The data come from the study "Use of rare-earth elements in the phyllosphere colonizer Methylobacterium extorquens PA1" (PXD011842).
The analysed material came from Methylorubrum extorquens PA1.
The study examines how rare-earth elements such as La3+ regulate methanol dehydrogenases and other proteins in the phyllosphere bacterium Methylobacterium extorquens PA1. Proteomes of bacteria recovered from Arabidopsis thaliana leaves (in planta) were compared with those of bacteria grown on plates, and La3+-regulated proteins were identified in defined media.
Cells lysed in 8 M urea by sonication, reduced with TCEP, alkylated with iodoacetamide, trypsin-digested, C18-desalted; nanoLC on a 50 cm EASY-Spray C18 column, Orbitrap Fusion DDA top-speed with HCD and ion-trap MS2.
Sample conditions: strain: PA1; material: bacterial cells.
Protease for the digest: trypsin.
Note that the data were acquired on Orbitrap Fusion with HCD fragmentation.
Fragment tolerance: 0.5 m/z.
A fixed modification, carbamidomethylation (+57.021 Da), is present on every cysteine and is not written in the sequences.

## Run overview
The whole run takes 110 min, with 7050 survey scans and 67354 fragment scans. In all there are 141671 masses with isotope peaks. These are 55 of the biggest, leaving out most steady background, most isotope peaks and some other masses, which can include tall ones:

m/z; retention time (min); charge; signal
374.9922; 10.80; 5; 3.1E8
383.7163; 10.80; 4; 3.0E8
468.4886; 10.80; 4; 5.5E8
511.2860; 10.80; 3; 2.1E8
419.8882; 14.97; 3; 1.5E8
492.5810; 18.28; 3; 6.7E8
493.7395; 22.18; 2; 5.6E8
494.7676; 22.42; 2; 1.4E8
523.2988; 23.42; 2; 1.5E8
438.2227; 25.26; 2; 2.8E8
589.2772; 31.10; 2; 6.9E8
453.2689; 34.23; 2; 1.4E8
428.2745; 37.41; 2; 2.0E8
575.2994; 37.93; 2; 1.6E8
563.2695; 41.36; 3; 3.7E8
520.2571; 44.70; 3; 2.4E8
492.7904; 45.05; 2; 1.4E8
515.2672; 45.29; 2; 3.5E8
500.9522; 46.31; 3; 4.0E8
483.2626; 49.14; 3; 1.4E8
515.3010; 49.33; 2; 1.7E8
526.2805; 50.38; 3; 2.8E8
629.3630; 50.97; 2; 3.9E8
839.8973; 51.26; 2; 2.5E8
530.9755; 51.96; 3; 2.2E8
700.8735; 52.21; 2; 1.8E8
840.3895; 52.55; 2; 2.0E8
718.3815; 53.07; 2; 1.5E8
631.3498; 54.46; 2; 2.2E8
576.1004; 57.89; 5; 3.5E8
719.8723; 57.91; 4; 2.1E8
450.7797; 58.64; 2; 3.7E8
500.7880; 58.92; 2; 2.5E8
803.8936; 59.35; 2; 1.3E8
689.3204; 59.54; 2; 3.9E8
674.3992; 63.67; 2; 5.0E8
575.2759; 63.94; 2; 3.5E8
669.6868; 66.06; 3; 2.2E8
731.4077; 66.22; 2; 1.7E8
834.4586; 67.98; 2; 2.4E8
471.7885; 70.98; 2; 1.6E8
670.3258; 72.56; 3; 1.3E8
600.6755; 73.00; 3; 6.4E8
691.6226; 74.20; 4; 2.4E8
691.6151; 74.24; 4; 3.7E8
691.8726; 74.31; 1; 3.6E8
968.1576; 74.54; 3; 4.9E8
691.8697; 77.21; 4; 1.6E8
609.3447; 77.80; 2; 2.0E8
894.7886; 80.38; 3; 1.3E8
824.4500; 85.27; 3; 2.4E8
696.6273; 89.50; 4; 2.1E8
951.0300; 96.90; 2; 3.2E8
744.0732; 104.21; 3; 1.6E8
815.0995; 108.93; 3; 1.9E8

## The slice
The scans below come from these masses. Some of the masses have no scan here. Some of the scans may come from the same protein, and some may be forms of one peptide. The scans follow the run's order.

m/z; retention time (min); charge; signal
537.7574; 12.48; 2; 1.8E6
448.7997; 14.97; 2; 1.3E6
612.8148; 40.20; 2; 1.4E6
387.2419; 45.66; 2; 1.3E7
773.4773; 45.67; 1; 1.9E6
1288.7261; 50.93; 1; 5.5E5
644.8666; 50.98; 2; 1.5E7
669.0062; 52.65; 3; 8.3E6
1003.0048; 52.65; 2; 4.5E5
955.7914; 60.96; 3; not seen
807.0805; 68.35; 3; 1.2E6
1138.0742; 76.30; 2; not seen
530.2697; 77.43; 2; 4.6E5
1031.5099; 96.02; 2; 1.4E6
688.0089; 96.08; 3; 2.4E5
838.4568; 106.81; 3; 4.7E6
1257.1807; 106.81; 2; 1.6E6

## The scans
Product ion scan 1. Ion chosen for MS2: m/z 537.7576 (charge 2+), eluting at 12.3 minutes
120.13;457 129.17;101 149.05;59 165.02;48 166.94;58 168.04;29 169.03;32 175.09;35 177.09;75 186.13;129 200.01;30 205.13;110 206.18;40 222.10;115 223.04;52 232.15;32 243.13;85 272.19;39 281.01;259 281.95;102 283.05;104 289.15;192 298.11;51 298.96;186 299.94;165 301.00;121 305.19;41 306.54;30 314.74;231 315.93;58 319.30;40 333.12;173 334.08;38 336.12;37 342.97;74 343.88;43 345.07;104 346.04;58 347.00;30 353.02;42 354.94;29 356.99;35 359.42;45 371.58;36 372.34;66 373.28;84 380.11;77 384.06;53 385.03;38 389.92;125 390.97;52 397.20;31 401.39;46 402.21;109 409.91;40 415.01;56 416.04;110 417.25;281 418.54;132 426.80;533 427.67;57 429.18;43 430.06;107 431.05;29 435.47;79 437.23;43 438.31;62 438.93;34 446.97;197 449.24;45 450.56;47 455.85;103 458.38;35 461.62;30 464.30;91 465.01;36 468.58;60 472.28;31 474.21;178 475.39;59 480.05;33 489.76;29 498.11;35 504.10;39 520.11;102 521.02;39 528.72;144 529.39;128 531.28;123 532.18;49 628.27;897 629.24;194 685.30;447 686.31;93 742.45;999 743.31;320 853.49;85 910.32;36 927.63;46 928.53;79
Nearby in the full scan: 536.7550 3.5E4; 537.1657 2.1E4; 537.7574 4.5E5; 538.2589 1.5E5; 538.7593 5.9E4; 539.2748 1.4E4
Candidate: FGQGGPGGQGGR
Certainty: 0.99
Protein: Probable periplasmic serine endoprotease DegP-like (degP, A0A1P8QMN7, Methylorubrum extorquens)
Interpreted peaks: 175.09 (y1), 177.09 (a2), 205.13 (b2), 232.15 (y2), 289.15 (y3), 305.19 (a3), 314.74 (y7++), 333.12 (b3), 373.28 (b4-NH3), 389.92 (b4), 417.25 (y4), 429.18 (b5-H2O), 430.06 (b5-NH3), 431.05 (b5-NH3 isotope), 446.97 (b5), 464.30 (y11++), 474.21 (y5), 475.39 (y5 isotope), 528.72 (parent-H2O++), 531.28 (y6), 532.18 (y6 isotope), 628.27 (y7), 629.24 (y7 isotope), 685.30 (y8), 686.31 (y8 isotope), 742.45 (y9), 743.31 (y9 isotope)

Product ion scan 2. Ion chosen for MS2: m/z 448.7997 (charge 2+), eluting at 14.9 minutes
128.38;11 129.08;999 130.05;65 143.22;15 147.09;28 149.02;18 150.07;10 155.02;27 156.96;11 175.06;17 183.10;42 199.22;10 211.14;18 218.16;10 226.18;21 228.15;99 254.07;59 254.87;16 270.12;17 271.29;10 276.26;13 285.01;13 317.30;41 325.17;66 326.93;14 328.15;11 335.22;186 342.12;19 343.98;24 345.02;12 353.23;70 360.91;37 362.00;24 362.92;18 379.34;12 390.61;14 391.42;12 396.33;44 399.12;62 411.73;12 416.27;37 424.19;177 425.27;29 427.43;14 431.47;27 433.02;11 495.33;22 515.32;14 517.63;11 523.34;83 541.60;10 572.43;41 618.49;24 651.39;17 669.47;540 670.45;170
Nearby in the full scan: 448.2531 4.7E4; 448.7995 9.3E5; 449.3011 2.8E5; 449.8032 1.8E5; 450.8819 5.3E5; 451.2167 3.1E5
Candidate: VKPGVVAVK
Certainty: 0.99
Protein: Probable periplasmic serine endoprotease DegP-like (degP, A0A1P8QMN7, Methylorubrum extorquens)
Interpreted peaks: 129.08 (y1-H2O), 147.09 (y1), 228.15 (b2), 317.30 (y3), 325.17 (b3), 335.22 (y7++), 416.27 (y4), 572.43 (y6), 669.47 (y7), 670.45 (y7 isotope)

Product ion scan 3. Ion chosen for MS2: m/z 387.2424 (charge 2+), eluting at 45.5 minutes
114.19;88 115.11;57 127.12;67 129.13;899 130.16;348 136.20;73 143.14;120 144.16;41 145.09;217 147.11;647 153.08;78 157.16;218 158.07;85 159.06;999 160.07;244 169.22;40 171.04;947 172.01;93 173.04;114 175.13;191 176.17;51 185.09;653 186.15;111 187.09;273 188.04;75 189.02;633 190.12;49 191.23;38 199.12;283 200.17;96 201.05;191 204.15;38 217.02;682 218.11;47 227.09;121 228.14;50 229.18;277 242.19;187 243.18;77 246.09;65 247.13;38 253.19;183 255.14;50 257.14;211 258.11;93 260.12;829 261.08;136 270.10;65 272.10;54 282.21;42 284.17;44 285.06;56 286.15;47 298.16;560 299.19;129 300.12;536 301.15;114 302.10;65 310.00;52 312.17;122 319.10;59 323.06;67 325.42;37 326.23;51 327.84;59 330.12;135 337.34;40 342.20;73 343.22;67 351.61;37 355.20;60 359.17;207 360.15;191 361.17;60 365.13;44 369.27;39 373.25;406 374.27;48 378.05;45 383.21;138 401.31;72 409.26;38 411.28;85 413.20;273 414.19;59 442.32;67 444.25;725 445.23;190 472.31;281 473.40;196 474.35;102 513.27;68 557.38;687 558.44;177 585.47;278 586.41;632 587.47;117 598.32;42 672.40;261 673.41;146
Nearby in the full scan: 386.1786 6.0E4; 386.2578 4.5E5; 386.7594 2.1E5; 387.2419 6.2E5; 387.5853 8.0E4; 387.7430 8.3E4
Candidate: TDIALLK
Certainty: 0.99
Protein: Probable periplasmic serine endoprotease DegP-like (degP, A0A1P8QMN7, Methylorubrum extorquens)
Interpreted peaks: 129.13 (y1-H2O), 147.11 (y1), 189.02 (a2), 199.12 (b2-H2O), 217.02 (b2), 242.19 (y2-H2O), 260.12 (y2), 312.17 (b3-H2O), 330.12 (b3), 355.20 (y3-H2O), 373.25 (y3), 374.27 (y3 isotope), 383.21 (b4-H2O), 401.31 (b4), 444.25 (y4), 445.23 (y4 isotope), 557.38 (y5), 558.44 (y5 isotope), 672.40 (y6), 673.41 (y6 isotope)

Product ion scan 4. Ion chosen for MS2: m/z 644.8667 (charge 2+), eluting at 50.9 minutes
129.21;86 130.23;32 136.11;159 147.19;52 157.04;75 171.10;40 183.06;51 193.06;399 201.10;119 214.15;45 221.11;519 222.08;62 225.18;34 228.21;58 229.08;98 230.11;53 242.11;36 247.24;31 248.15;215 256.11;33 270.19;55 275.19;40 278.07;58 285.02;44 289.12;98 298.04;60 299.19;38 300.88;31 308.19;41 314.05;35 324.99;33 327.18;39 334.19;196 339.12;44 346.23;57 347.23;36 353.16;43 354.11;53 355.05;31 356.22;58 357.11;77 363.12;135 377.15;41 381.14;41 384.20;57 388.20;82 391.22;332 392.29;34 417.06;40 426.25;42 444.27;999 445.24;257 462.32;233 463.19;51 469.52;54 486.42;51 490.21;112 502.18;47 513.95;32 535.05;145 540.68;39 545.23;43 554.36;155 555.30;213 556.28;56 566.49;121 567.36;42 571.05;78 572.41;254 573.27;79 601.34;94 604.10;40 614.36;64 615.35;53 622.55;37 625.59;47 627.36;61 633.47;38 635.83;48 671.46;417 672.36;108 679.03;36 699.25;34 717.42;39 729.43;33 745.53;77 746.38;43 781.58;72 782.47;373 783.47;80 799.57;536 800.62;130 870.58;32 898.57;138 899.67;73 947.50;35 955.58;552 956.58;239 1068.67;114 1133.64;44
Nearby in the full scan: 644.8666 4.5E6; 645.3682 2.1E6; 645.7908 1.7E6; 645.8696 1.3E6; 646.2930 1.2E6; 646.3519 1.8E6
Candidate: GYLGVQVQPVTK
Certainty: 0.99
Protein: Probable periplasmic serine endoprotease DegP-like (degP, A0A1P8QMN7, Methylorubrum extorquens)
Interpreted peaks: 129.21 (y1-H2O), 136.11 (imm. Y), 147.19 (y1), 193.06 (a2), 221.11 (b2), 248.15 (y2), 334.19 (b3), 347.23 (y3), 391.22 (b4), 392.29 (b4 isotope), 426.25 (y4-H2O), 444.27 (y4), 445.24 (y4 isotope), 462.32 (a5), 490.21 (b5), 535.05 (y10++), 554.36 (y5-H2O), 555.30 (y5-NH3), 556.28 (y5-NH3 isotope), 572.41 (y5), 573.27 (y5 isotope), 601.34 (b6-NH3), 671.46 (y6), 672.36 (y6 isotope), 717.42 (b7), 781.58 (y7-H2O), 782.47 (y7-NH3), 783.47 (y7-NH3 isotope), 799.57 (y7), 800.62 (y7 isotope), 898.57 (y8), 899.67 (y8 isotope), 955.58 (y9), 956.58 (y9 isotope), 1068.67 (y10)

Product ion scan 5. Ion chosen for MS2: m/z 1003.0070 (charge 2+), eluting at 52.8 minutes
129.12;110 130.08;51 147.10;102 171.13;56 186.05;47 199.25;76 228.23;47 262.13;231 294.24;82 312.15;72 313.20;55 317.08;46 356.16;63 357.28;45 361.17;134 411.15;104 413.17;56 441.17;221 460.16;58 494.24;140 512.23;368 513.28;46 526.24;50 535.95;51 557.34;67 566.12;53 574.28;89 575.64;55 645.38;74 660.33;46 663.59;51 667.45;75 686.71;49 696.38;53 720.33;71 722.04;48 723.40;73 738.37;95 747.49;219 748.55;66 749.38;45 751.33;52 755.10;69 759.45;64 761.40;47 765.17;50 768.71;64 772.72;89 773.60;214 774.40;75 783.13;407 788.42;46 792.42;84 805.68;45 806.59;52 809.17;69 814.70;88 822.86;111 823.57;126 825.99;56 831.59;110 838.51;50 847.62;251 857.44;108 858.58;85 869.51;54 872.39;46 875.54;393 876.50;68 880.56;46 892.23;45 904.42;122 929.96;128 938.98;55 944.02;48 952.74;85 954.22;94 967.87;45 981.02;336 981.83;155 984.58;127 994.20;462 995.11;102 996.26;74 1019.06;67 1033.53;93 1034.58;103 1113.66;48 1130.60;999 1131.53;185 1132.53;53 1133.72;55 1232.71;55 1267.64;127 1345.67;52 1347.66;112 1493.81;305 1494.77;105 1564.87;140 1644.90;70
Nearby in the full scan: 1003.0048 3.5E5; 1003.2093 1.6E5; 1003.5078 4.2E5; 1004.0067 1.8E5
Candidate: TPIEAPEHPPGSFANVVDK
Certainty: 0.99
Protein: Probable periplasmic serine endoprotease DegP-like (degP, A0A1P8QMN7, Methylorubrum extorquens)
Interpreted peaks: 129.12 (y1-H2O), 147.10 (y1), 171.13 (a2), 199.25 (b2), 262.13 (y2), 294.24 (b3-H2O), 312.15 (b3), 361.17 (y3), 413.17 (a4), 441.17 (b4), 494.24 (b5-H2O), 512.23 (b5), 513.28 (b5 isotope), 574.28 (y5), 645.38 (y6), 720.33 (b7-H2O), 738.37 (b7), 747.49 (y14++), 773.60 (b15++), 783.13 (y15++), 792.42 (y7), 822.86 (b16++), 847.62 (y16++), 857.44 (b8-H2O), 875.54 (b8), 876.50 (b8 isotope), 904.42 (y17++), 929.96 (b18++), 952.74 (y18++), 994.20 (parent-H2O++), 1033.53 (y10), 1130.60 (y11), 1131.53 (y11 isotope), 1267.64 (y12), 1493.81 (y14), 1494.77 (y14 isotope), 1564.87 (y15), 1644.90 (b16)

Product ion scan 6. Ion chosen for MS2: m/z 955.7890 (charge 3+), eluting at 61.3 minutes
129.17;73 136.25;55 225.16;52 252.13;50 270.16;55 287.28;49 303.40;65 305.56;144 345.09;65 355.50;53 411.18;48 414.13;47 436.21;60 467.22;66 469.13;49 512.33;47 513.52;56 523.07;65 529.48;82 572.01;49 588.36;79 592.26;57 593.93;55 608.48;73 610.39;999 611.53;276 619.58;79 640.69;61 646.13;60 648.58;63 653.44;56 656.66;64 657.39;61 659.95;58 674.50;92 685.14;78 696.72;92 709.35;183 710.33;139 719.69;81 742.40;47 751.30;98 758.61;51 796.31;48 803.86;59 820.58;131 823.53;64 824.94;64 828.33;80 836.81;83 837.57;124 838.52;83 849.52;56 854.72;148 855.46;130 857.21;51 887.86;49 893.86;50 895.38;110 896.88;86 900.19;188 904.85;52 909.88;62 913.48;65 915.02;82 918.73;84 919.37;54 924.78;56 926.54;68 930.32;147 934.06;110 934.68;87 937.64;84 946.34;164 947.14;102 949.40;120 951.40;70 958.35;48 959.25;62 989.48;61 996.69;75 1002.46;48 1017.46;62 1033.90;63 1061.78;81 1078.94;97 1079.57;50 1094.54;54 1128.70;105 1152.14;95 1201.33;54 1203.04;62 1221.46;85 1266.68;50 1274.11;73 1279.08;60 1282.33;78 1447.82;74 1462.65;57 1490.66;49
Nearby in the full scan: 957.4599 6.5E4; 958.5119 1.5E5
Candidate: VKLDNSADDDDDSAGGPNLQ(+0.98)QVPPQLR
Certainty: 0.60
Competing matches: VKLDNSADDDDDSAGGPNLQQ(+0.98)VPPQLR - 0.20; VKLDNSADDDDDSAGGPN(+0.98)LQQVPPQLR - 0.05; other - 0.15
Same sequence; the site is what is uncertain.
Protein: Probable periplasmic serine endoprotease DegP-like (degP, A0A1P8QMN7, Methylorubrum extorquens)
Interpreted peaks, assuming the first: 270.16 (y2-H2O), 513.52 (y4), 610.39 (y5), 611.53 (y5 isotope), 657.39 (b6), 674.50 (y12++), 709.35 (y6), 751.30 (b15-NH3++ or b15-H2O++), 820.58 (y7-NH3), 828.33 (b17-NH3++ or b17-H2O++), 836.81 (b17++), 837.57 (y7), 838.52 (y7 isotope), 893.86 (b18++), 896.88 (y17++), 958.35 (b9), 1078.94 (b21++), 1079.57 (y9), 1128.70 (b22++)

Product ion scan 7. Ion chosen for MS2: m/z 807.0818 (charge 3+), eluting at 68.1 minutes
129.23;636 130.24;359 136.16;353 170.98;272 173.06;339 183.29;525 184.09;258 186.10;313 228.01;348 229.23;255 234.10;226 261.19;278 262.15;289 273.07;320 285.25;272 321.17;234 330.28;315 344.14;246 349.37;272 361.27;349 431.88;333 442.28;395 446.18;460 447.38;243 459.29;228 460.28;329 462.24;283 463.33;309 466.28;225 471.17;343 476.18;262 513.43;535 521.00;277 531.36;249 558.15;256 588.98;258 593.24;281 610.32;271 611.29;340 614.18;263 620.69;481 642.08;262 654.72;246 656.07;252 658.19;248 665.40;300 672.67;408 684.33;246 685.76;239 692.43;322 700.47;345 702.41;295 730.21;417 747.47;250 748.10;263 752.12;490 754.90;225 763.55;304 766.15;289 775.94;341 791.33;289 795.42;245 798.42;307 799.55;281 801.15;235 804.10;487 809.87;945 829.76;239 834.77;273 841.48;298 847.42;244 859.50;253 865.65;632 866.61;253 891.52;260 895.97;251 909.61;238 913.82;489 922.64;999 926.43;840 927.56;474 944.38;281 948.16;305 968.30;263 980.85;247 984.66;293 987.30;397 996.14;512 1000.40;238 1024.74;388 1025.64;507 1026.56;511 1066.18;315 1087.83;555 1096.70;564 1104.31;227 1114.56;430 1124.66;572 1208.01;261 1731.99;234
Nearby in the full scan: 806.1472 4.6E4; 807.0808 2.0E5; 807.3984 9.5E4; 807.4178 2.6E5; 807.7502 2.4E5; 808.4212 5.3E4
Candidate: AGVGSGFIISADGYVVTNNHVVDK
Certainty: 0.55
Competing matches: GAVGSGFIISADGYVVTNNHVVDK - 0.35
Another sequence also explains some of the peaks.
Interpreted peaks, assuming the first: 129.23 (b2 or y1-H2O), 136.16 (imm. Y), 228.01 (b3), 262.15 (y2), 285.25 (b4), 361.27 (y3), 460.28 (y4), 513.43 (y9++), 672.67 (y12++), 730.21 (y13++), 747.47 (b16++), 766.15 (y14++), 809.87 (y15++), 922.64 (y17++), 926.43 (y8), 927.56 (y8 isotope), 980.85 (b20++), 996.14 (y18++), 1024.74 (y19++), 1025.64 (y9), 1096.70 (y21++), 1124.66 (y10)

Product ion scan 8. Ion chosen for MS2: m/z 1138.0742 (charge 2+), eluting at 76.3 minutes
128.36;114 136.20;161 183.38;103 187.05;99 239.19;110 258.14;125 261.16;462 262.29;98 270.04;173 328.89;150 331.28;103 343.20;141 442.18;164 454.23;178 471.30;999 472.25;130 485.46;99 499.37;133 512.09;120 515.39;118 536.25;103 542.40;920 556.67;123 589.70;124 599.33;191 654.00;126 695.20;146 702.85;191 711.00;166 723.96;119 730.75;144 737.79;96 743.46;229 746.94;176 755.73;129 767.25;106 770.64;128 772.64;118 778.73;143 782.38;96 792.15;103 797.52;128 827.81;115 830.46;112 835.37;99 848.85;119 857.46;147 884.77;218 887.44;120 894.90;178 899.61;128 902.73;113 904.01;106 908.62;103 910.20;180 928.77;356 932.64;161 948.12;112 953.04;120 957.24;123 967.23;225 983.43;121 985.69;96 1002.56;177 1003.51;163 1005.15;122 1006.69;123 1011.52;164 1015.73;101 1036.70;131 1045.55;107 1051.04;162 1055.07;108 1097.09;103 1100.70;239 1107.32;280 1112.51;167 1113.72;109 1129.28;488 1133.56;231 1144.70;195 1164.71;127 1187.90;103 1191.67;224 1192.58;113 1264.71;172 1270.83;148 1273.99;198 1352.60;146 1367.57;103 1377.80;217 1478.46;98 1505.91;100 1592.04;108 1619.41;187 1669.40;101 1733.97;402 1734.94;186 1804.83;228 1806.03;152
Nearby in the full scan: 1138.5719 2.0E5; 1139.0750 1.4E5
Candidate: GRDIGAGPYDDFLQIDAPINK
Certainty: 0.99
Protein: Probable periplasmic serine endoprotease DegP-like (degP, A0A1P8QMN7, Methylorubrum extorquens)
Interpreted peaks: 136.20 (imm. Y), 261.16 (y2), 442.18 (b4), 471.30 (y4), 472.25 (y4 isotope), 499.37 (b5), 542.40 (y5), 599.33 (a7), 695.20 (y12++), 770.64 (y7), 887.44 (b9), 1002.56 (b10), 1011.52 (y9), 1129.28 (parent-H2O++), 1264.71 (b12), 1377.80 (b13), 1505.91 (b14), 1733.97 (b16), 1734.94 (b16 isotope), 1804.83 (b17)

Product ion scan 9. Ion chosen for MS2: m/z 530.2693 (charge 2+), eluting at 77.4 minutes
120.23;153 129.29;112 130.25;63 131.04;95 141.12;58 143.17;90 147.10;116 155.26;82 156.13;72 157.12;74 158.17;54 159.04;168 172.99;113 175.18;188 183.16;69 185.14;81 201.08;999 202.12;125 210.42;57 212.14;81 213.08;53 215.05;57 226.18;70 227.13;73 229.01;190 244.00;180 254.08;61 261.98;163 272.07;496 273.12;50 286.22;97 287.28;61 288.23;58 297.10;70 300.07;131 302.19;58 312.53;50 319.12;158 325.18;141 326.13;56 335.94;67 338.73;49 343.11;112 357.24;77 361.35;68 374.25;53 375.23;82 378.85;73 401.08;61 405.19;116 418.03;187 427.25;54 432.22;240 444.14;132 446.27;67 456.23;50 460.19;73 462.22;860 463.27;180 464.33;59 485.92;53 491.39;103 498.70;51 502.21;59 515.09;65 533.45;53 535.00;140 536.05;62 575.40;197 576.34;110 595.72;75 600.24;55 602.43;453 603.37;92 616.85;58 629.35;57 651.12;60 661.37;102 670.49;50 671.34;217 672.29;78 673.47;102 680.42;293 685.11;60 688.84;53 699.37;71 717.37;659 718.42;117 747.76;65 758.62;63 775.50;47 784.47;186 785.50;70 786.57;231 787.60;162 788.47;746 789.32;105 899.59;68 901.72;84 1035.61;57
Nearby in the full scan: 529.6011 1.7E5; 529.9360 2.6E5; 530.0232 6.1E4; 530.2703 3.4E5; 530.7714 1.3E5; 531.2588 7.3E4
Candidate: (+43.01)-DIADGLGLDK
Certainty: 0.85
Competing matches: other - 0.15
Protein: Probable periplasmic serine endoprotease DegP-like (degP, A0A1P8QMN7, Methylorubrum extorquens)
Interpreted peaks: 131.04 (a1), 147.10 (y1), 159.04 (b1), 254.08 (b2-H2O), 272.07 (b2), 325.18 (b3-H2O), 343.11 (b3), 357.24 (y3-H2O), 375.23 (y3), 432.22 (y4), 602.43 (y6), 603.37 (y6 isotope), 699.37 (y7-H2O), 717.37 (y7), 718.42 (y7 isotope), 788.47 (y8), 789.32 (y8 isotope)

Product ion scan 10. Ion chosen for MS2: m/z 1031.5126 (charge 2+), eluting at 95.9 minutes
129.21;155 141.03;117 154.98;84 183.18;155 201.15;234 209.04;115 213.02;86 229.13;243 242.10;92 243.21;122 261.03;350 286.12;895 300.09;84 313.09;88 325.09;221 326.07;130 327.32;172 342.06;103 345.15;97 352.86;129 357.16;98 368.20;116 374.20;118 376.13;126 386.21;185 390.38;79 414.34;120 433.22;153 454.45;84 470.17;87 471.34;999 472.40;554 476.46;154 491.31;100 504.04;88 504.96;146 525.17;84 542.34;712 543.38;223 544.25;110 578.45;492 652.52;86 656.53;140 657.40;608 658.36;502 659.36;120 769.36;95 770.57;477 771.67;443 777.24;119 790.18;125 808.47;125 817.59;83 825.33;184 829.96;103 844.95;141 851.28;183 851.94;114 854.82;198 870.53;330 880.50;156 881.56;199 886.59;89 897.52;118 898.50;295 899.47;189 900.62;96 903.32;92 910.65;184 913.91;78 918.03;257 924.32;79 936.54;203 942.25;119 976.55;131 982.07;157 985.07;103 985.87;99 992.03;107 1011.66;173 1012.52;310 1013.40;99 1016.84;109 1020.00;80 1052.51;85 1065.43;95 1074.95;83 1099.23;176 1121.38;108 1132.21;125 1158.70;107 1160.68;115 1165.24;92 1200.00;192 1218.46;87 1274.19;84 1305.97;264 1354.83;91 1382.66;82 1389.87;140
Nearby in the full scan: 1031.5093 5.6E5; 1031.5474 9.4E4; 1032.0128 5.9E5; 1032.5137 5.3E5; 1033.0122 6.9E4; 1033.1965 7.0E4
Against scan 8, this peptide measures about 213.12 Da lighter. Recurring here: that scan's y2, y4, y5, y7 and y9. Moved by the same mass: scan 8's b4 to 229.13 (b2 here), b5 to 286.12 (b3 here).
Candidate: DIGAGPYDDFLQIDAPINK
Certainty: 0.99
Protein: Probable periplasmic serine endoprotease DegP-like (degP, A0A1P8QMN7, Methylorubrum extorquens)
Interpreted peaks: 201.15 (a2), 229.13 (b2), 261.03 (y2), 286.12 (b3), 357.16 (b4), 374.20 (y3), 386.21 (a5), 414.34 (b5), 471.34 (y4), 542.34 (y5), 543.38 (y5 isotope), 657.40 (y6), 770.57 (y7), 898.50 (y8), 899.47 (y8 isotope), 1011.66 (y9), 1158.70 (y10)

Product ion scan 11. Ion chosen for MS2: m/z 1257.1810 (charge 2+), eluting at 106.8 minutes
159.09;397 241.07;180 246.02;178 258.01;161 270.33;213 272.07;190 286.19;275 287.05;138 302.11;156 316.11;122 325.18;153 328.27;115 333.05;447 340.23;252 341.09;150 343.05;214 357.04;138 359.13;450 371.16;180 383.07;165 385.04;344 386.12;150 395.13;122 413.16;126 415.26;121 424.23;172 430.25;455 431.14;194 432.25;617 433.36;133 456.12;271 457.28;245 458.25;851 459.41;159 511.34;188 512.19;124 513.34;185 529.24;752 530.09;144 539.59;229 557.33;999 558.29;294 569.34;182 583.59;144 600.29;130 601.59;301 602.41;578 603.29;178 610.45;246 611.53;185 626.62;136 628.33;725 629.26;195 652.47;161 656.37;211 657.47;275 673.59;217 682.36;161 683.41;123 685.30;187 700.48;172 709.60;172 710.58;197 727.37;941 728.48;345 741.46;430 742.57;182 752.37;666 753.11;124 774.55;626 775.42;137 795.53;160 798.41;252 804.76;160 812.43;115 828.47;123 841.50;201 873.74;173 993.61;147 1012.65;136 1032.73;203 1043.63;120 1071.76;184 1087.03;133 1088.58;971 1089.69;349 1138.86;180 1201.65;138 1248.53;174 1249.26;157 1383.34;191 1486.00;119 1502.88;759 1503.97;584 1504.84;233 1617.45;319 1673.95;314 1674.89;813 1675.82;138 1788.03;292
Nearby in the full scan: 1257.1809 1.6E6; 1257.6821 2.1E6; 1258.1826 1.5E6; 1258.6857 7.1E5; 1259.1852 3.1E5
Candidate: VGDWVVAIGNPFGLGGTVTAGIVSAR
Certainty: 0.99
Protein: Probable periplasmic serine endoprotease DegP-like (degP, A0A1P8QMN7, Methylorubrum extorquens)
Interpreted peaks: 159.09 (imm. W), 272.07 (b3), 333.05 (y3), 415.26 (y4-NH3), 430.25 (a4), 432.25 (y4), 433.36 (y4 isotope), 458.25 (b4), 459.41 (b4 isotope), 557.33 (b5), 558.29 (b5 isotope), 601.59 (y13++), 602.41 (y6), 603.29 (y6 isotope), 656.37 (b6), 727.37 (b7), 728.48 (b7 isotope), 752.37 (y16++), 774.55 (y8), 775.42 (y8 isotope), 812.43 (a8), 993.61 (b10-H2O), 1088.58 (y12), 1089.69 (y12 isotope), 1201.65 (y13), 1502.88 (y16), 1503.97 (y16 isotope), 1673.95 (y18)

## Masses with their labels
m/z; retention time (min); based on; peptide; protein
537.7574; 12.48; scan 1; FGQGGPGGQGGR; degP
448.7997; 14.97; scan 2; VKPGVVAVK; degP
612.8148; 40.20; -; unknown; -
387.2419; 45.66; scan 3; TDIALLK; degP
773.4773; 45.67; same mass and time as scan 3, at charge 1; TDIALLK; degP
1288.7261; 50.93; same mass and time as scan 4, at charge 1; GYLGVQVQPVTK; degP
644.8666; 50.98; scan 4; GYLGVQVQPVTK; degP
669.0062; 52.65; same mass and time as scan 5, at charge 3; TPIEAPEHPPGSFANVVDK; degP
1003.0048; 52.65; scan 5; TPIEAPEHPPGSFANVVDK; degP
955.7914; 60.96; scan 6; VKLDNSADDDDDSAGGPNLQ(+0.98)QVPPQLR (site uncertain); degP
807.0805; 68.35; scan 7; AGVGSGFIISADGYVVTNNHVVDK (uncertain); -
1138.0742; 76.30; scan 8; GRDIGAGPYDDFLQIDAPINK; degP
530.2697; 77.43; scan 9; (+43.01)-DIADGLGLDK; degP
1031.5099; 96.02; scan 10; DIGAGPYDDFLQIDAPINK; degP
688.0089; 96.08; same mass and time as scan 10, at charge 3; DIGAGPYDDFLQIDAPINK; degP
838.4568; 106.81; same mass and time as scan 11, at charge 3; VGDWVVAIGNPFGLGGTVTAGIVSAR; degP
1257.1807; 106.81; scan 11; VGDWVVAIGNPFGLGGTVTAGIVSAR; degP

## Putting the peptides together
- Scans 1, 2, 3, 4, 5, 6, 8, 9, 10 and 11: 10 peptides of Probable periplasmic serine endoprotease DegP-like (degP, A0A1P8QMN7, Methylorubrum extorquens). These scans cover residues 43-97, 103-114, 171-177, 196-242 and 298-319 of its 503 residues.